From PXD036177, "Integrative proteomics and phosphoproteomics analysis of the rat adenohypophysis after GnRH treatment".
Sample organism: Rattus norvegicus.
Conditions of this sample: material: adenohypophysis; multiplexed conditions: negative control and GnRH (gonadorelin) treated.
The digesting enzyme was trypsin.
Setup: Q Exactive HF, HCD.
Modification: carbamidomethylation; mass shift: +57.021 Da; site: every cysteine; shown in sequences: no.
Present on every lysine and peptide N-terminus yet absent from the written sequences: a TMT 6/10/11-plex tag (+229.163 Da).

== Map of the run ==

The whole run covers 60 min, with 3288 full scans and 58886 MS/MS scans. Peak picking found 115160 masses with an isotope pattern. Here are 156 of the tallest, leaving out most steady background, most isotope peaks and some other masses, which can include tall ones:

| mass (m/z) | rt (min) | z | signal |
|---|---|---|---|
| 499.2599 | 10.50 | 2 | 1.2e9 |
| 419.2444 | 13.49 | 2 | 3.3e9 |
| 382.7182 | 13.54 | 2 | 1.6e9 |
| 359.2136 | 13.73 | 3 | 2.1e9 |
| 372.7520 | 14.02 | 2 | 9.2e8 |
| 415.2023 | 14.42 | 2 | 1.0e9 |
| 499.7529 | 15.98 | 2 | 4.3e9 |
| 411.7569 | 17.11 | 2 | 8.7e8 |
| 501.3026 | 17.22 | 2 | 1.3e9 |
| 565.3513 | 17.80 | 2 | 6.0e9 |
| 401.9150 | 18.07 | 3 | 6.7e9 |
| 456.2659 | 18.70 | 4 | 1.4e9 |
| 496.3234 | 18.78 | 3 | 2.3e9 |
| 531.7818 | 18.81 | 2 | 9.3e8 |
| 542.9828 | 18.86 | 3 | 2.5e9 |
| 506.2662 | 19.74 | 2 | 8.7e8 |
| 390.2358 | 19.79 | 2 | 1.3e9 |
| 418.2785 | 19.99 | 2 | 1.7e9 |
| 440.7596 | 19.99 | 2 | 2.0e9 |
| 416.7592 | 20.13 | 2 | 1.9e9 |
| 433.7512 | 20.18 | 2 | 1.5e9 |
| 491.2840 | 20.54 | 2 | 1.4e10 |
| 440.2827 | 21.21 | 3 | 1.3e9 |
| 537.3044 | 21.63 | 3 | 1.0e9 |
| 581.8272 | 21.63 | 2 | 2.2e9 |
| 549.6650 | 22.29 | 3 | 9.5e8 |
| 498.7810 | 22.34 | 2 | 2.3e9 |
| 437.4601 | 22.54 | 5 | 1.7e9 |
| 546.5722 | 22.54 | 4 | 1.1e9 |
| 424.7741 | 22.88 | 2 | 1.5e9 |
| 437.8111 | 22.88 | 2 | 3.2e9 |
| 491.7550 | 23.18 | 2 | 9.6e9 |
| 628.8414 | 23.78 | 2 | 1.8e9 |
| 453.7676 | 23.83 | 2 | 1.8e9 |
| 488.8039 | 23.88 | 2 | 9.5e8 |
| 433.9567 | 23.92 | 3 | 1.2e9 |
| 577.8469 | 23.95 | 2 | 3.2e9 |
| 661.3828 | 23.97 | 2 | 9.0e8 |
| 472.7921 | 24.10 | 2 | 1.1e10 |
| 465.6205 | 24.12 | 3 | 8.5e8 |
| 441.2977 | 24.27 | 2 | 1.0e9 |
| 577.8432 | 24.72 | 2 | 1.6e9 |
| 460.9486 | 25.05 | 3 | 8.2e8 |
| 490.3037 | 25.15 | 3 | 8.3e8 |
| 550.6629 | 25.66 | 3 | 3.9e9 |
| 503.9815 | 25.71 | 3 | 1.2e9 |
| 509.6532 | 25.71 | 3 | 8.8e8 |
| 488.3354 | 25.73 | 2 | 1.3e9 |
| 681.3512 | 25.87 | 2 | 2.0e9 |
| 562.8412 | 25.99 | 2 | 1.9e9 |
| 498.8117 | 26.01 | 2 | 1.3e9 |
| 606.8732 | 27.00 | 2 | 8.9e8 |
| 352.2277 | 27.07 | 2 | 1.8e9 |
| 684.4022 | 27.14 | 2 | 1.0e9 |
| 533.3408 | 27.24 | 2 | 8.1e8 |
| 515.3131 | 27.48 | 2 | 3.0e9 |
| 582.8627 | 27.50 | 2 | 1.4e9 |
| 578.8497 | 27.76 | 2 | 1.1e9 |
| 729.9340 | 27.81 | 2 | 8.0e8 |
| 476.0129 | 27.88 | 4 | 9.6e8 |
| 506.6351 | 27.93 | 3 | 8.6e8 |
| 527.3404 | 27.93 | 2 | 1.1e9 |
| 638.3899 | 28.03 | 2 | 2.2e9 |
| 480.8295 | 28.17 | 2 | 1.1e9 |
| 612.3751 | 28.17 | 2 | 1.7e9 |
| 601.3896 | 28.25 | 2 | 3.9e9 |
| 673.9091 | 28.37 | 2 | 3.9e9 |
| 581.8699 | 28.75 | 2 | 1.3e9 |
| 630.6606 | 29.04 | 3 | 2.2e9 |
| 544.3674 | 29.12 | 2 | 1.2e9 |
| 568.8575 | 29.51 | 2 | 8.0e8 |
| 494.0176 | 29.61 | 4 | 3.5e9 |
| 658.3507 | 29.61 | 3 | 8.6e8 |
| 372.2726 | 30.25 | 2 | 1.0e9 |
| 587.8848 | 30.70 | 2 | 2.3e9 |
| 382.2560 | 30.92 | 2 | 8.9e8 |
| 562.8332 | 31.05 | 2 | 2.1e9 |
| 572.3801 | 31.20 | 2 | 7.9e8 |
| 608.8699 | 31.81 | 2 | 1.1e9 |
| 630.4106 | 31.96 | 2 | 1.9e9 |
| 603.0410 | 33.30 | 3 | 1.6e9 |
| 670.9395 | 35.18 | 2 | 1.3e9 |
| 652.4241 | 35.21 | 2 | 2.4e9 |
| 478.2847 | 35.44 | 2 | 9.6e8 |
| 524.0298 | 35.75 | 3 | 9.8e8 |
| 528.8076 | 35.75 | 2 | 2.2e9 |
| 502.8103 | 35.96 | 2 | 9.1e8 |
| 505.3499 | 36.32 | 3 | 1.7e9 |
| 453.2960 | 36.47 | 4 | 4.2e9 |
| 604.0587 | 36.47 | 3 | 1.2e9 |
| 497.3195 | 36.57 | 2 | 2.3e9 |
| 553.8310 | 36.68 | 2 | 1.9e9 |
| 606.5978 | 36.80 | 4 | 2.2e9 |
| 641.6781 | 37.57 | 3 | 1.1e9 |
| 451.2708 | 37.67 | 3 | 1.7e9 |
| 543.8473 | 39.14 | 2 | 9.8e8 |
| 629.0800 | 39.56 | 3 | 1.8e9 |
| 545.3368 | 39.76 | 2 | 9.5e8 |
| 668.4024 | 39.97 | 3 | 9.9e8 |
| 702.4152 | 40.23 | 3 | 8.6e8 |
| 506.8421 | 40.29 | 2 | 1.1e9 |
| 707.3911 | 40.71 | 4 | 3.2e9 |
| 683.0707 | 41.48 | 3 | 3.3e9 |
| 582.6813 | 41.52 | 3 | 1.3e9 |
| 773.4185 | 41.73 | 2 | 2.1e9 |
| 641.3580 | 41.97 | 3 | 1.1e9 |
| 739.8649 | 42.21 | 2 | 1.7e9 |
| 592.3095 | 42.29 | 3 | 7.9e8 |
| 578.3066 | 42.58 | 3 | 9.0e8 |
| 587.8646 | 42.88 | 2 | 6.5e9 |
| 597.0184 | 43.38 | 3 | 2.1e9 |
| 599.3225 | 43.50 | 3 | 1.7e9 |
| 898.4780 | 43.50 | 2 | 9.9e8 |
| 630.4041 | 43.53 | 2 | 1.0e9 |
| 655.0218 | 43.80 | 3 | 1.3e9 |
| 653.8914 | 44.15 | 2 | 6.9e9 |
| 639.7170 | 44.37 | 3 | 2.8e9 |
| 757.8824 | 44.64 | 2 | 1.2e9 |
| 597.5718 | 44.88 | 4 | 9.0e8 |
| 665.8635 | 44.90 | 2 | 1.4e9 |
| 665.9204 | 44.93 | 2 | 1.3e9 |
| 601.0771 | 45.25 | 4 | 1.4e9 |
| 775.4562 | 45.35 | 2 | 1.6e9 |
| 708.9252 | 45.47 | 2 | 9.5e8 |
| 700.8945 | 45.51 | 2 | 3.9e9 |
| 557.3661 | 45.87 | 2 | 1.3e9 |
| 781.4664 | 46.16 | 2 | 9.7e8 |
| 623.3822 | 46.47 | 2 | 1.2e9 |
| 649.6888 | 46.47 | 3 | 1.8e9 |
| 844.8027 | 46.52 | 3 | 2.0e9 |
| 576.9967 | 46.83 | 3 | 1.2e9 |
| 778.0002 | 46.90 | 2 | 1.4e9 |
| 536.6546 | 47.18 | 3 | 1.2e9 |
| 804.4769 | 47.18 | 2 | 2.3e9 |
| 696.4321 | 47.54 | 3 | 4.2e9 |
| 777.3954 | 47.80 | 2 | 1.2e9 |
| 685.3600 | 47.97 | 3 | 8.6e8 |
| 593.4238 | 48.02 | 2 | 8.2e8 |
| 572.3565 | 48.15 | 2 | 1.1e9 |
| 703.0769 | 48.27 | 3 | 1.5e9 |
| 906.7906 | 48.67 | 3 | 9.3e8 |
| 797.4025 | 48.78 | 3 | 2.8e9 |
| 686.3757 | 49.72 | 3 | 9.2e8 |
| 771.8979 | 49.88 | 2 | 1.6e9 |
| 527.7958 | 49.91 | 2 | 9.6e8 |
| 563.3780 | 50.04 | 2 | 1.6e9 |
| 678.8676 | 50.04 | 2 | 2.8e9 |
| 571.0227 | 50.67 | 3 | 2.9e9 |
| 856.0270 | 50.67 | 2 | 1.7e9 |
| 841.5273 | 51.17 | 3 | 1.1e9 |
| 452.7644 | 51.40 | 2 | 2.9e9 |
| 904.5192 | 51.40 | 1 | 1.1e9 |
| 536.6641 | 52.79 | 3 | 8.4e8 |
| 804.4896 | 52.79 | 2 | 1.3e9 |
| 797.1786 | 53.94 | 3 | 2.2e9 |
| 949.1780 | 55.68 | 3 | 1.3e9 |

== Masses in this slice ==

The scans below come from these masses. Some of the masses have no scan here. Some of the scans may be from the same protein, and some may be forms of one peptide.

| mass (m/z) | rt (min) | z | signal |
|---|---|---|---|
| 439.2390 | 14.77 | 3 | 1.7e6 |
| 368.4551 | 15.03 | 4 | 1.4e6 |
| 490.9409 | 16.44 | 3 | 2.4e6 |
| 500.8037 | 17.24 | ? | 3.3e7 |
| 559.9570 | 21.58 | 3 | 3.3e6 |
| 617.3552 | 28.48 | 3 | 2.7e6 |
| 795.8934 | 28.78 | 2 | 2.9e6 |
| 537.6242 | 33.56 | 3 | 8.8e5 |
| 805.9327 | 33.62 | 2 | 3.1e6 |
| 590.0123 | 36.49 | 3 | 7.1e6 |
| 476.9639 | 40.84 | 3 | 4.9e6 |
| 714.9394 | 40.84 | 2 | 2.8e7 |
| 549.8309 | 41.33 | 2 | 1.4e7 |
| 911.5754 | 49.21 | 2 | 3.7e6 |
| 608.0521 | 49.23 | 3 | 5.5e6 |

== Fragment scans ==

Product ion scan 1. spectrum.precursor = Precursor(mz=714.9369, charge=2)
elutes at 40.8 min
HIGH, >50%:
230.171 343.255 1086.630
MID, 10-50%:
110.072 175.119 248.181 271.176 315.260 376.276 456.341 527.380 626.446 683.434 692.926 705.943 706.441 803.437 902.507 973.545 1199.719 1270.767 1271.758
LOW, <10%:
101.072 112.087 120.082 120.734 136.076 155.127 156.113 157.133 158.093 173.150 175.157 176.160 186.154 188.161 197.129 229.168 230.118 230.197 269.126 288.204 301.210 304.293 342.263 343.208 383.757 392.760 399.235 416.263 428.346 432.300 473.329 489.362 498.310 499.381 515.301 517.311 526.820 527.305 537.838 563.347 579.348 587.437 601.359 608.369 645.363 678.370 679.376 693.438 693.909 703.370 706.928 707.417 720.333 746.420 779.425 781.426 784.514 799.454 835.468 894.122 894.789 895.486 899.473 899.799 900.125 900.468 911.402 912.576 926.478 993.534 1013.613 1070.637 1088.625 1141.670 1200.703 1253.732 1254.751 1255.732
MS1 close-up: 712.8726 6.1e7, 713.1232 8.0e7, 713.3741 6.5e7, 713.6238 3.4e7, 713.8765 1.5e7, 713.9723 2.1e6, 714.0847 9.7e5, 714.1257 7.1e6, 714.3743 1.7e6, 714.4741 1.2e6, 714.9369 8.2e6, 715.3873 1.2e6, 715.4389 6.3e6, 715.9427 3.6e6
ID: ILAVGTQTGALR
Match confidence: 90%
Next best: nothing close
From: Syntaxin-binding protein 5 (Stxbp5, Q9WU70)
Marked peaks: 101.072 is Q immonium, 112.087 is R-NH3 immonium, 158.093 is y1-NH3, 175.119 is y1, 230.171 is whole tag, 271.176 is y2-NH3, 288.204 is y2, 315.260 is a1, 343.255 is b1, 399.235 is y4-NH3, 416.263 is y4, 428.346 is a2, 456.341 is b2, 499.381 is a3, 517.311 is y5, 527.380 is b3, 626.446 is b4, 645.363 is y6, 705.943 is parent-H2O 2+, 706.441 is parent-H2O 2+ isotope, 746.420 is y7, 784.514 is b6, 803.437 is y8, 902.507 is y9, 912.576 is b7, 973.545 is y10, 1013.613 is b8, 1070.637 is b9, 1086.630 is y11, 1141.670 is b10, 1254.751 is b11

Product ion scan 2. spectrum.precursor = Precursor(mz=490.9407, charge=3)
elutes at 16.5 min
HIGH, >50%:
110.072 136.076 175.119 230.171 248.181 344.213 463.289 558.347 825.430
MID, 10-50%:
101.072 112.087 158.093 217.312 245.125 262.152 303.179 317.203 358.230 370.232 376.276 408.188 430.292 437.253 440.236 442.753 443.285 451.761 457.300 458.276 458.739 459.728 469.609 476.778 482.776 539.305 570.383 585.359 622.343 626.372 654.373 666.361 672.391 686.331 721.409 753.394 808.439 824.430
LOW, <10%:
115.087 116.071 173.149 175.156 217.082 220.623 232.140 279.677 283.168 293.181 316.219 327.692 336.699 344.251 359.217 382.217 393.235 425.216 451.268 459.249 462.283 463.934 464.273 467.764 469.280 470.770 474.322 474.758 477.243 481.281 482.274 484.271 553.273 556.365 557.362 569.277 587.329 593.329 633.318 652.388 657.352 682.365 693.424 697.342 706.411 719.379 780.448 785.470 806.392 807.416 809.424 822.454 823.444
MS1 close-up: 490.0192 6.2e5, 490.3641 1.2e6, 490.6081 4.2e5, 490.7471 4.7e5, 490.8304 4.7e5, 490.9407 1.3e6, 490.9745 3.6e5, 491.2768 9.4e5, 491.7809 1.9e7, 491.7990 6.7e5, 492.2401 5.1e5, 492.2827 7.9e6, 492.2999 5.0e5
ID: QVQSLM(ox)VHQR
Match confidence: 99%
Next best: nothing close
From: SWI/SNF-related matrix-associated actin-dependent regulator of chromatin subfamily E member 1 (Smarce1, Q56A18)
Marked peaks: 101.072 is Q immonium, 110.072 is H immonium, 112.087 is R-NH3 immonium, 158.093 is y1-NH3, 175.119 is y1, 220.623 is y3 2+, 230.171 is whole tag, 303.179 is y2, 358.230 is b1, 440.236 is y3, 457.300 is b2, 469.609 is parent-CH4SO 3+, 539.305 is y4, 557.362 is a3, 585.359 is b3, 622.343 is y5-CH4SO, 654.373 is b4-H2O, 672.391 is b4, 686.331 is y5, 785.470 is b5

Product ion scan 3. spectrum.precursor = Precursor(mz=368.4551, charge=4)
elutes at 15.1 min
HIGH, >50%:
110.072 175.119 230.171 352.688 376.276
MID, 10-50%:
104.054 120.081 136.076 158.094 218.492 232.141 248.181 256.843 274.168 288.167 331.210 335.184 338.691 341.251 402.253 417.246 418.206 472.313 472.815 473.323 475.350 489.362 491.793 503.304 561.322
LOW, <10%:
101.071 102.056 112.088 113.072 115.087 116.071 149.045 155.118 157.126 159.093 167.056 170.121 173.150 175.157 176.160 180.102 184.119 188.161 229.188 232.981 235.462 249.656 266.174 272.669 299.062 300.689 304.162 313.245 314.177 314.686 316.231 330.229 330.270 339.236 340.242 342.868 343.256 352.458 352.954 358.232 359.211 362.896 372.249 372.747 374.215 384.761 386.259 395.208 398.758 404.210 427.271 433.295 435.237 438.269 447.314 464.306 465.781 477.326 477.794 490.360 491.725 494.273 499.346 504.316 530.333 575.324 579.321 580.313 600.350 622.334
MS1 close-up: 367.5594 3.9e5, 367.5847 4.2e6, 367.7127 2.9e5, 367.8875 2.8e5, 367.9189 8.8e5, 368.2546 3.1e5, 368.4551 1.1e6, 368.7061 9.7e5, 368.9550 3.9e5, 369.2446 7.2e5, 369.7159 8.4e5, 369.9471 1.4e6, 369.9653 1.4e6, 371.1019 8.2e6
ID: HAHEMM(ox)LK
Match confidence: 90%
Next best: HAHEM(ox)MLK (prob. 10%)
From: Syntaxin-binding protein 5 (Stxbp5, Q9WU70)
Marked peaks, taking the likeliest candidate: 102.056 is E immonium, 104.054 is M immonium, 110.072 is H immonium, 184.119 is b1 2+, 230.171 is whole tag, 235.462 is b4 3+, 288.167 is b3 2+, 339.236 is a1, 352.458 is parent-CH4SO 4+, 352.688 is b4 2+, 376.276 is y1, 418.206 is b5 2+, 438.269 is b2, 489.362 is y2, 491.725 is b6 2+, 575.324 is b3

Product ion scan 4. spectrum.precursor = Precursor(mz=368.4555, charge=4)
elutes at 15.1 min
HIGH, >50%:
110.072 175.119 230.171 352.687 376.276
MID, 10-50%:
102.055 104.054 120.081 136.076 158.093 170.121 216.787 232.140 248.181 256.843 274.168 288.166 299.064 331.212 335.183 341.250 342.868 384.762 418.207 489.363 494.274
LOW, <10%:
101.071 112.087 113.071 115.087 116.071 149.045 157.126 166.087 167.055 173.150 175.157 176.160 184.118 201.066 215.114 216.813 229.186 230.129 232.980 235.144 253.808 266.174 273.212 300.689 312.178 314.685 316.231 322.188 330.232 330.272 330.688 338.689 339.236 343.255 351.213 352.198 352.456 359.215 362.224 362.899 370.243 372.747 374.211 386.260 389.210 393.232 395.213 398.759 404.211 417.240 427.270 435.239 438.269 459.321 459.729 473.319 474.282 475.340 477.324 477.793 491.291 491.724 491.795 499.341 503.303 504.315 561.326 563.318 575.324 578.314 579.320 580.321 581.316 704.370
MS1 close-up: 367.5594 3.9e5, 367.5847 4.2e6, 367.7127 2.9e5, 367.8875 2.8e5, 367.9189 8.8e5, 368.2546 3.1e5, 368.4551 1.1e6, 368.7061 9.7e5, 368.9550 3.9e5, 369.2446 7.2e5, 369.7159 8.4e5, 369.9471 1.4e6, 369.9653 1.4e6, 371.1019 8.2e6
The same precursor as scan 3 and at about the same time. Recurring here: scan 3's b2, b3, b3 2+, b4 2+, b5 2+, b6 2+, y1 and y2.
ID: HAHEMM(ox)LK
Match confidence: 95%
Next best: HAHEM(ox)MLK (prob. 5%)
From: Syntaxin-binding protein 5 (Stxbp5, Q9WU70)
Marked peaks, taking the likeliest candidate: 102.055 is E immonium, 104.054 is M immonium, 110.072 is H immonium, 184.118 is b1 2+, 230.171 is whole tag, 288.166 is b3 2+, 339.236 is a1, 352.456 is parent-CH4SO 4+, 352.687 is b4 2+, 376.276 is y1, 418.207 is b5 2+, 438.269 is b2, 489.363 is y2, 491.724 is b6 2+, 575.324 is b3, 704.370 is b4

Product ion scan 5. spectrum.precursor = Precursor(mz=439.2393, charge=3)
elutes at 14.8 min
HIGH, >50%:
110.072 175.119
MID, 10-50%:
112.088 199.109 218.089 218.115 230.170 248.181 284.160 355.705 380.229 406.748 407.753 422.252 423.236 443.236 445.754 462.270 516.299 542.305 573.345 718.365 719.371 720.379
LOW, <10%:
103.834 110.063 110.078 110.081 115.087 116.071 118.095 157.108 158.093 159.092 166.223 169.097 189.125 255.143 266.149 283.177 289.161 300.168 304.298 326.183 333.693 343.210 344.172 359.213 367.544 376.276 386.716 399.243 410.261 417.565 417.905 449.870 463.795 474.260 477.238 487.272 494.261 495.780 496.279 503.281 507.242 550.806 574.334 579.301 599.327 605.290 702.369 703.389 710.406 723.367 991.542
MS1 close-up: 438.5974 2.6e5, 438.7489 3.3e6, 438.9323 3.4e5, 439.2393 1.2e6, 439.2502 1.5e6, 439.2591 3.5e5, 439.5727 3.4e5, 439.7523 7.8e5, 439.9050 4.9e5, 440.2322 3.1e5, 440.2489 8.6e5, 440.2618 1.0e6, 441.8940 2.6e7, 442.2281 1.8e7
ID: LTEHVNAM(ox)R
Match confidence: 90%
Next best: nothing close
From: BICD cargo adaptor 1 (Bicd1, A0A8I5ZKI9)
Marked peaks: 110.072 is H immonium, 112.088 is R-NH3 immonium, 157.108 is y1-H2O, 158.093 is y1-NH3, 175.119 is y1, 230.170 is whole tag, 355.705 is b4 2+, 417.905 is parent-CH4SO 3+, 443.236 is y4-CH4SO, 462.270 is b6 2+, 507.242 is y4, 542.305 is y5-CH4SO, 573.345 is b3, 710.406 is b4

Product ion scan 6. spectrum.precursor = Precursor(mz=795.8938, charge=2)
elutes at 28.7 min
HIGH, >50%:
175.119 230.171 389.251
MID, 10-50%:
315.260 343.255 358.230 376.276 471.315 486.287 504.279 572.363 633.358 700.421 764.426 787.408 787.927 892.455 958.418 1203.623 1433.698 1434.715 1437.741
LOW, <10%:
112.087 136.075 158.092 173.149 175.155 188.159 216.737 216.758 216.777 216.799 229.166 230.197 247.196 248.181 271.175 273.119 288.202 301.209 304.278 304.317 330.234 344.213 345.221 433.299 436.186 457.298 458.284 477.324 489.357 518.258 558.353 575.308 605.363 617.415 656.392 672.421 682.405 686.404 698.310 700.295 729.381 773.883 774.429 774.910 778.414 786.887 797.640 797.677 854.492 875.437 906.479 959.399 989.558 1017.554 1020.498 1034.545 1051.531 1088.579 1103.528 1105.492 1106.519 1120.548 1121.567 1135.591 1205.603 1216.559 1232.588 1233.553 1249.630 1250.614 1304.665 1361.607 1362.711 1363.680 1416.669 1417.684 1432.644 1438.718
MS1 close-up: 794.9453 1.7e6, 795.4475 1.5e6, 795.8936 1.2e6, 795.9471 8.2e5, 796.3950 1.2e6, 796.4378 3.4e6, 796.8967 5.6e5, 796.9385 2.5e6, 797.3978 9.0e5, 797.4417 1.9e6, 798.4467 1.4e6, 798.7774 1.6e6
ID: QQFPYGTSYDR
Match confidence: 99%
Next best: nothing close
From: AT-rich interaction domain 1B (Arid1b, A0ABK0M6J6)
Marked peaks: 112.087 is R-NH3 immonium, 136.075 is Y immonium, 158.092 is y1-NH3, 175.119 is y1, 230.171 is whole tag, 273.119 is y2-NH3, 330.234 is a1, 358.230 is b1, 436.186 is y3-NH3, 458.284 is a2, 486.287 is b2, 605.363 is a3, 633.358 is b3, 698.310 is y6, 786.887 is parent-H2O 2+, 958.418 is y8, 1051.531 is b7, 1105.492 is y9, 1120.548 is b8-H2O, 1233.553 is y10, 1416.669 is b10, 1417.684 is b10 isotope

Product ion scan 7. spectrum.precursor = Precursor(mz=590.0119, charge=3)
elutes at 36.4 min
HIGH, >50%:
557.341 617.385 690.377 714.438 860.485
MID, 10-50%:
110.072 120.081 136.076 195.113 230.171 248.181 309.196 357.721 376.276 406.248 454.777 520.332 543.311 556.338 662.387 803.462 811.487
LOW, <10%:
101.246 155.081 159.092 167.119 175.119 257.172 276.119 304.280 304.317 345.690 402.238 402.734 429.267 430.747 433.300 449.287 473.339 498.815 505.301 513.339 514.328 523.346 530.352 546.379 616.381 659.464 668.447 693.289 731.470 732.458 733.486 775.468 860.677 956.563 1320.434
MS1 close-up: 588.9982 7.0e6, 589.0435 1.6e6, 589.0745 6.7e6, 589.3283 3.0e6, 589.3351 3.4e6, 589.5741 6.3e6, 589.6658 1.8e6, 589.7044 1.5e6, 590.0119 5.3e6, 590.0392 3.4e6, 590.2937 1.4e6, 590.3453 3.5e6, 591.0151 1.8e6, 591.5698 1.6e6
ID: QAGGFLGPPPPSGK
Match confidence: 99%
Next best: nothing close
From: Calcium load-activated calcium channel (Tmco1, Q5I0H4)
Marked peaks: 120.081 is F immonium, 155.081 is GP internal, 167.119 is PP-CO internal, 195.113 is PP internal, 230.171 is whole tag, 309.196 is y4 2+, 357.721 is y5 2+, 376.276 is y1, 406.248 is y6 2+, 429.267 is b2, 433.300 is y2, 454.777 is y7 2+, 520.332 is y3, 543.311 is b4, 617.385 is y4, 662.387 is a5, 690.377 is b5, 714.438 is y5, 775.468 is a6, 803.462 is b6, 811.487 is y6, 860.485 is b7

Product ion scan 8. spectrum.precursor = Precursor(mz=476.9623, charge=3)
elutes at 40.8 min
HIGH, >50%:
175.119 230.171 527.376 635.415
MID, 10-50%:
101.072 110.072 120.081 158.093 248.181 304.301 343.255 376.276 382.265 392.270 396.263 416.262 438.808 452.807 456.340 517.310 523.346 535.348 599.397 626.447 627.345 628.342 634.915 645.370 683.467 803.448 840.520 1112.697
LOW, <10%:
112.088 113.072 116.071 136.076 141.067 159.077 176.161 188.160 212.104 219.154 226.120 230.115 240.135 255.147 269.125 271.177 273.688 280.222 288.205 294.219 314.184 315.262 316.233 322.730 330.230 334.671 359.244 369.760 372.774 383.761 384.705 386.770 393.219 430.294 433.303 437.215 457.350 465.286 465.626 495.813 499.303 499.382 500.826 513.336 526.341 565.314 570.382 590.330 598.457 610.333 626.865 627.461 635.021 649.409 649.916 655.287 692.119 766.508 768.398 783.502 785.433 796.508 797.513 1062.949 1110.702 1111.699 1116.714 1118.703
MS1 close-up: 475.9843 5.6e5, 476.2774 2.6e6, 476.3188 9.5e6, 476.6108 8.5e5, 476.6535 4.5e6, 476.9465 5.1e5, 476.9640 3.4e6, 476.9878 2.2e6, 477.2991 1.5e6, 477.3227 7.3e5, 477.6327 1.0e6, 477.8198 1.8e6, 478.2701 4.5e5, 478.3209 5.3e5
The same neutral mass as scan 1, at another charge and at about the same time. Shared peaks include scan 1's b2, b3, b4, y1, y2, y4, y5 and y6.
ID: ILAVGTQTGALR
Match confidence: 99%
Next best: nothing close
From: Syntaxin-binding protein 5 (Stxbp5, Q9WU70)
Marked peaks: 101.072 is Q immonium, 112.088 is R-NH3 immonium, 158.093 is y1-NH3, 175.119 is y1, 212.104 is TGA-H2O internal, 230.115 is TGA internal, 230.171 is whole tag, 271.177 is y2-NH3, 288.205 is y2, 314.184 is y6-H2O 2+, 315.262 is a1, 343.255 is b1, 359.244 is y3, 393.219 is y8-H2O 2+, 416.262 is y4, 456.340 is b2, 499.303 is y5-H2O, 499.382 is a3, 517.310 is y5, 527.376 is b3, 626.447 is b4, 628.342 is y6-NH3, 645.370 is y6, 683.467 is b5, 766.508 is b6-H2O, 785.433 is y8-H2O

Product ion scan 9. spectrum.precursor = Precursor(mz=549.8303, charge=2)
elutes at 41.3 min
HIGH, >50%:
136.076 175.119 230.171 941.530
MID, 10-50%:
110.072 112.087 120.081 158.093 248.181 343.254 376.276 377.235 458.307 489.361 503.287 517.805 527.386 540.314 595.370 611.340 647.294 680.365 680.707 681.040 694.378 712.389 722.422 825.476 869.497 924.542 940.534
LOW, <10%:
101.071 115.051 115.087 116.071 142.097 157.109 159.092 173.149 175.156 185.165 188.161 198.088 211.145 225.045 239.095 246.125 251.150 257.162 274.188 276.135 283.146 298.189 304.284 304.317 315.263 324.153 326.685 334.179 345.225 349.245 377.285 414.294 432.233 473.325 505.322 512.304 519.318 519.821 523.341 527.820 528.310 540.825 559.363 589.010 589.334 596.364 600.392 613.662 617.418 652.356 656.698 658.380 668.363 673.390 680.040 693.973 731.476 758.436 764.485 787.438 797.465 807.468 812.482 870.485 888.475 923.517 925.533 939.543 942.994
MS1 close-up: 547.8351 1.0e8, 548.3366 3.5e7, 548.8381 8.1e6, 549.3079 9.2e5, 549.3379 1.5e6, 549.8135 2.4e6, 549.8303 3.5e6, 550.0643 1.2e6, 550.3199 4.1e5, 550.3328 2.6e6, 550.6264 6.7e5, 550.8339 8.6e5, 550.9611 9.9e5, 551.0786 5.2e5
ID: FYATLVR
Match confidence: 85%
Next best: FYATIVR (prob. 10%)
From: AT-rich interaction domain 1B (Arid1b, A0ABK0M6J6)
Marked peaks, taking the likeliest candidate: 112.087 is R-NH3 immonium, 120.081 is F immonium, 136.076 is Y immonium, 157.109 is y1-H2O, 158.093 is y1-NH3, 175.119 is y1, 230.171 is whole tag, 257.162 is y2-NH3, 274.188 is y2, 349.245 is a1, 377.235 is b1, 512.304 is a2, 540.825 is parent-H2O 2+, 559.363 is y5, 611.340 is b3, 694.378 is b4-H2O, 712.389 is b4, 722.422 is y6, 807.468 is b5-H2O, 825.476 is b5, 924.542 is b6

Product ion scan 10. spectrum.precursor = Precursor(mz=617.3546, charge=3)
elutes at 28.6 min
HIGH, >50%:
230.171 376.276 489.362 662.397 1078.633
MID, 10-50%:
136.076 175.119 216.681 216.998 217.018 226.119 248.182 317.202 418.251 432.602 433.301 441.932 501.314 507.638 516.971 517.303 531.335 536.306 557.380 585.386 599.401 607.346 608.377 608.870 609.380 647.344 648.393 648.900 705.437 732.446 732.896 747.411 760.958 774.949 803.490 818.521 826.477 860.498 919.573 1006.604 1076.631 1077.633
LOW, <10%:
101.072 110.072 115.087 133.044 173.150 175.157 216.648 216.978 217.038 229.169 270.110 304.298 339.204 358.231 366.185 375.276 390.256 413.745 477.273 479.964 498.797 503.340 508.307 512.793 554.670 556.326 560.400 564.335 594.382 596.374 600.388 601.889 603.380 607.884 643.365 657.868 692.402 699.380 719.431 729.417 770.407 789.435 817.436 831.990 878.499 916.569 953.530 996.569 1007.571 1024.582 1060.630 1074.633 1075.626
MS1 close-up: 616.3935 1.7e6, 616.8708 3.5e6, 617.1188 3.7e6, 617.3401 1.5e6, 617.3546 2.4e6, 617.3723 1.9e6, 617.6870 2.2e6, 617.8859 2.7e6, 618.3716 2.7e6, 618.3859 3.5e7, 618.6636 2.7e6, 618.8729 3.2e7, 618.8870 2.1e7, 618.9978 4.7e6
ID: RPPTGSAGAPGDLGIVR
Match confidence: 55%
Next best: none of these (prob. 45%)
From: Probable splicing factor YJU2B (Yju2b, Q32PZ9), if the peptide is right
Marked peaks: 175.119 is y1, 230.171 is whole tag, 413.745 is y8 2+, 477.273 is b8 2+, 512.793 is b9 2+, 557.380 is y5, 647.344 is b12 2+, 729.417 is y7, 732.896 is y16 2+, 826.477 is y8, 878.499 is b7-H2O, 953.530 is b8, 1007.571 is y11-H2O, 1024.582 is b9

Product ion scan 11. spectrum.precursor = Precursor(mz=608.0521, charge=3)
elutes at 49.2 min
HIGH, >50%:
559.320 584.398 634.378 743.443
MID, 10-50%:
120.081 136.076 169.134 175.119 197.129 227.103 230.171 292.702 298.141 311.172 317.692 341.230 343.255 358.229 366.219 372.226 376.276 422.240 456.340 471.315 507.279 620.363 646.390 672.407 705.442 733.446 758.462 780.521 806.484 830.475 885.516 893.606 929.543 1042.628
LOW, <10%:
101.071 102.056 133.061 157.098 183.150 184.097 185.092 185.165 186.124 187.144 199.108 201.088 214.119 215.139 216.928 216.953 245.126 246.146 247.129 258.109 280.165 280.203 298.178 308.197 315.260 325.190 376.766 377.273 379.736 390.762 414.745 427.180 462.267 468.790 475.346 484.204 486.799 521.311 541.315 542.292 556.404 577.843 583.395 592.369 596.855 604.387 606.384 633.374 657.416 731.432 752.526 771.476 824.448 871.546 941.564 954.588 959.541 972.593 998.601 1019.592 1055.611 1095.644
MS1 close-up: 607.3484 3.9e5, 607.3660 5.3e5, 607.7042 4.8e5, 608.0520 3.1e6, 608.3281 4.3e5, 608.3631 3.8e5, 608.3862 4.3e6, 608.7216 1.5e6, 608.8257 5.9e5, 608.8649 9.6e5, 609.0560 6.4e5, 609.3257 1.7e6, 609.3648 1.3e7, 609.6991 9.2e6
ID: LLQPVIVSPSGTILR
Match confidence: 99%
Next best: nothing close
From: Syntaxin-binding protein 5 (Stxbp5, Q9WU70)
Marked peaks: 101.071 is Q immonium, 175.119 is y1, 230.171 is whole tag, 315.260 is a1, 325.190 is QPV internal, 343.255 is b1, 372.226 is y7 2+, 456.340 is b2, 556.404 is a3, 584.398 is b3, 646.390 is y6, 743.443 is y7, 752.526 is a5, 780.521 is b5, 830.475 is y8, 893.606 is b6, 929.543 is y9, 1042.628 is y10

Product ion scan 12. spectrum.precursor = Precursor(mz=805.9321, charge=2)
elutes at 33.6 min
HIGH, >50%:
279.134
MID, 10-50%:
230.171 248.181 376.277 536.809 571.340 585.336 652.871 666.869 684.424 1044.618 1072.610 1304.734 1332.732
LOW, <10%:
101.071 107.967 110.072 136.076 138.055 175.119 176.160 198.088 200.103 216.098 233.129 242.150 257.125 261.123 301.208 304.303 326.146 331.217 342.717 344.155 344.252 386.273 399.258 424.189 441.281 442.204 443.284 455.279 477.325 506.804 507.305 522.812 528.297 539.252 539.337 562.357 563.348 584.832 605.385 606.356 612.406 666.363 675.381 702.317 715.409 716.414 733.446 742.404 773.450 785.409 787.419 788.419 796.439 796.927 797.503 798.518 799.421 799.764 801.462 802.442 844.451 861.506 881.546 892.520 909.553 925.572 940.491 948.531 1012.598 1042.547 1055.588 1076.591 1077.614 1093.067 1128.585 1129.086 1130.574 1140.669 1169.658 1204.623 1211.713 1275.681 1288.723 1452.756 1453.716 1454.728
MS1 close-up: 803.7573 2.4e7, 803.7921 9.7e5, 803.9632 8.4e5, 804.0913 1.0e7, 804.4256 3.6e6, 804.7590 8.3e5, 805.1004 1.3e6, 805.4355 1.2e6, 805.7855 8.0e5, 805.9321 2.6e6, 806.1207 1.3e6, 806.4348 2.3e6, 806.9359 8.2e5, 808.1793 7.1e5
ID: RPIQGQYPYPY
Match confidence: 98%
Next best: nothing close
From: AT-rich interaction domain 1B (Arid1b, A0ABK0M6J6)
Marked peaks: 101.071 is Q immonium, 136.076 is Y immonium, 230.171 is whole tag, 242.150 is IQ internal, 261.123 is y2-H2O, 279.134 is y2, 386.273 is b1, 424.189 is y3-H2O, 442.204 is y3, 455.279 is b6 2+, 528.297 is b7-NH3 2+, 536.809 is b7 2+, 539.252 is y4, 585.336 is b8 2+, 666.869 is b9 2+, 702.317 is y5, 796.927 is parent-H2O 2+, 892.520 is b6-NH3, 909.553 is b6, 1044.618 is a7, 1055.588 is b7-NH3, 1072.610 is b7, 1169.658 is b8, 1304.734 is a9, 1332.732 is b9

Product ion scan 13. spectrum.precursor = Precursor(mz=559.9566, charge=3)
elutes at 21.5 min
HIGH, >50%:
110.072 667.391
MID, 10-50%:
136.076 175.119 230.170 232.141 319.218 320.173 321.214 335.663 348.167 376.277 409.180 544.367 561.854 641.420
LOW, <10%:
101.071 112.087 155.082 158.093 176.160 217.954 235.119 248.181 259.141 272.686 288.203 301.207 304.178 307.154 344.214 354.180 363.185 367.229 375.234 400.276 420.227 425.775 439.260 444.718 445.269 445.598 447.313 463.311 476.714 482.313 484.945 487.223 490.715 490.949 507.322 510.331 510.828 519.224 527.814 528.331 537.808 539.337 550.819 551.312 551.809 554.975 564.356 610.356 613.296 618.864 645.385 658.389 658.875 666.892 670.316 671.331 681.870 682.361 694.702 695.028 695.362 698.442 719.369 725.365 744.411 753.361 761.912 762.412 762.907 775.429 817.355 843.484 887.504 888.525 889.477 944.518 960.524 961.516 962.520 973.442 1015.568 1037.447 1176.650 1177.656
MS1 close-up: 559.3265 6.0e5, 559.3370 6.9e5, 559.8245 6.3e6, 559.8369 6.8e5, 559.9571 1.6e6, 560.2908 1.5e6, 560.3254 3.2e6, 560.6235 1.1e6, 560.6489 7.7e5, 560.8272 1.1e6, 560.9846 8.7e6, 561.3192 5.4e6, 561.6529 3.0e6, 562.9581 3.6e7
ID: HMDGM(ox)YGPPAK
Match confidence: 99%
Next best: nothing close
From: AT-rich interaction domain 1B (Arid1b, A0ABK0M6J6)
Marked peaks: 110.072 is H immonium, 136.076 is Y immonium, 230.170 is whole tag, 272.686 is y3 2+, 307.154 is b3 2+, 321.214 is y4 2+, 335.663 is b4 2+, 367.229 is b1, 376.277 is y1, 409.180 is b5 2+, 447.313 is y2, 490.715 is b6 2+, 519.224 is b7 2+, 544.367 is y3, 613.296 is b3, 641.420 is y4, 670.316 is b4, 698.442 is y5, 753.361 is b5-CH4SO, 817.355 is b5, 973.442 is b7-CH4SO, 1037.447 is b7

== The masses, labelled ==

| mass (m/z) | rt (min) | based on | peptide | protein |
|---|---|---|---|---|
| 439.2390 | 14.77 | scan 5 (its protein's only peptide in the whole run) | LTEHVNAM(ox)R | Bicd1 (rests on one peptide) |
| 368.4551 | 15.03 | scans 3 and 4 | HAHEMM(ox)LK (site uncertain) | Stxbp5 |
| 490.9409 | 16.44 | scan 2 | QVQSLM(ox)VHQR | Smarce1 |
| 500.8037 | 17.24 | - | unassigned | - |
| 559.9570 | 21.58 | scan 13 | HMDGM(ox)YGPPAK | Arid1b |
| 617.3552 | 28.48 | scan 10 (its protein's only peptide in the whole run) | RPPTGSAGAPGDLGIVR (uncertain) | Yju2b, if the peptide is right (rests on one peptide) |
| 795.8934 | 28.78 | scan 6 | QQFPYGTSYDR | Arid1b |
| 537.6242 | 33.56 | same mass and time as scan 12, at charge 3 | RPIQGQYPYPY | Arid1b |
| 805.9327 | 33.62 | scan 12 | RPIQGQYPYPY | Arid1b |
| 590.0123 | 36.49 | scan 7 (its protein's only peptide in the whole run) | QAGGFLGPPPPSGK | Tmco1 (rests on one peptide) |
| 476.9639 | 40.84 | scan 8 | ILAVGTQTGALR | Stxbp5 |
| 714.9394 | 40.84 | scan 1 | ILAVGTQTGALR | Stxbp5 |
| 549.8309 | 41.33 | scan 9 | FYATLVR | Arid1b |
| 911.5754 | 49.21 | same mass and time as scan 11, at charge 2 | LLQPVIVSPSGTILR | Stxbp5 |
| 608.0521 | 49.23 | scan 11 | LLQPVIVSPSGTILR | Stxbp5 |

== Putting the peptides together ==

- Scans 1, 3, 4, 8 and 11: 3 peptides of Syntaxin-binding protein 5 (Stxbp5, Q9WU70). These scans cover residues 72-83, 840-854 and 1136-1143 of its 1152 residues.
- Scans 6, 9, 12 and 13: 4 peptides of AT-rich interaction domain 1B (Arid1b, A0ABK0M6J6). These scans cover residues 1443-1453, 1491-1501, 1533-1543 and 2237-2243 of its 2375 residues.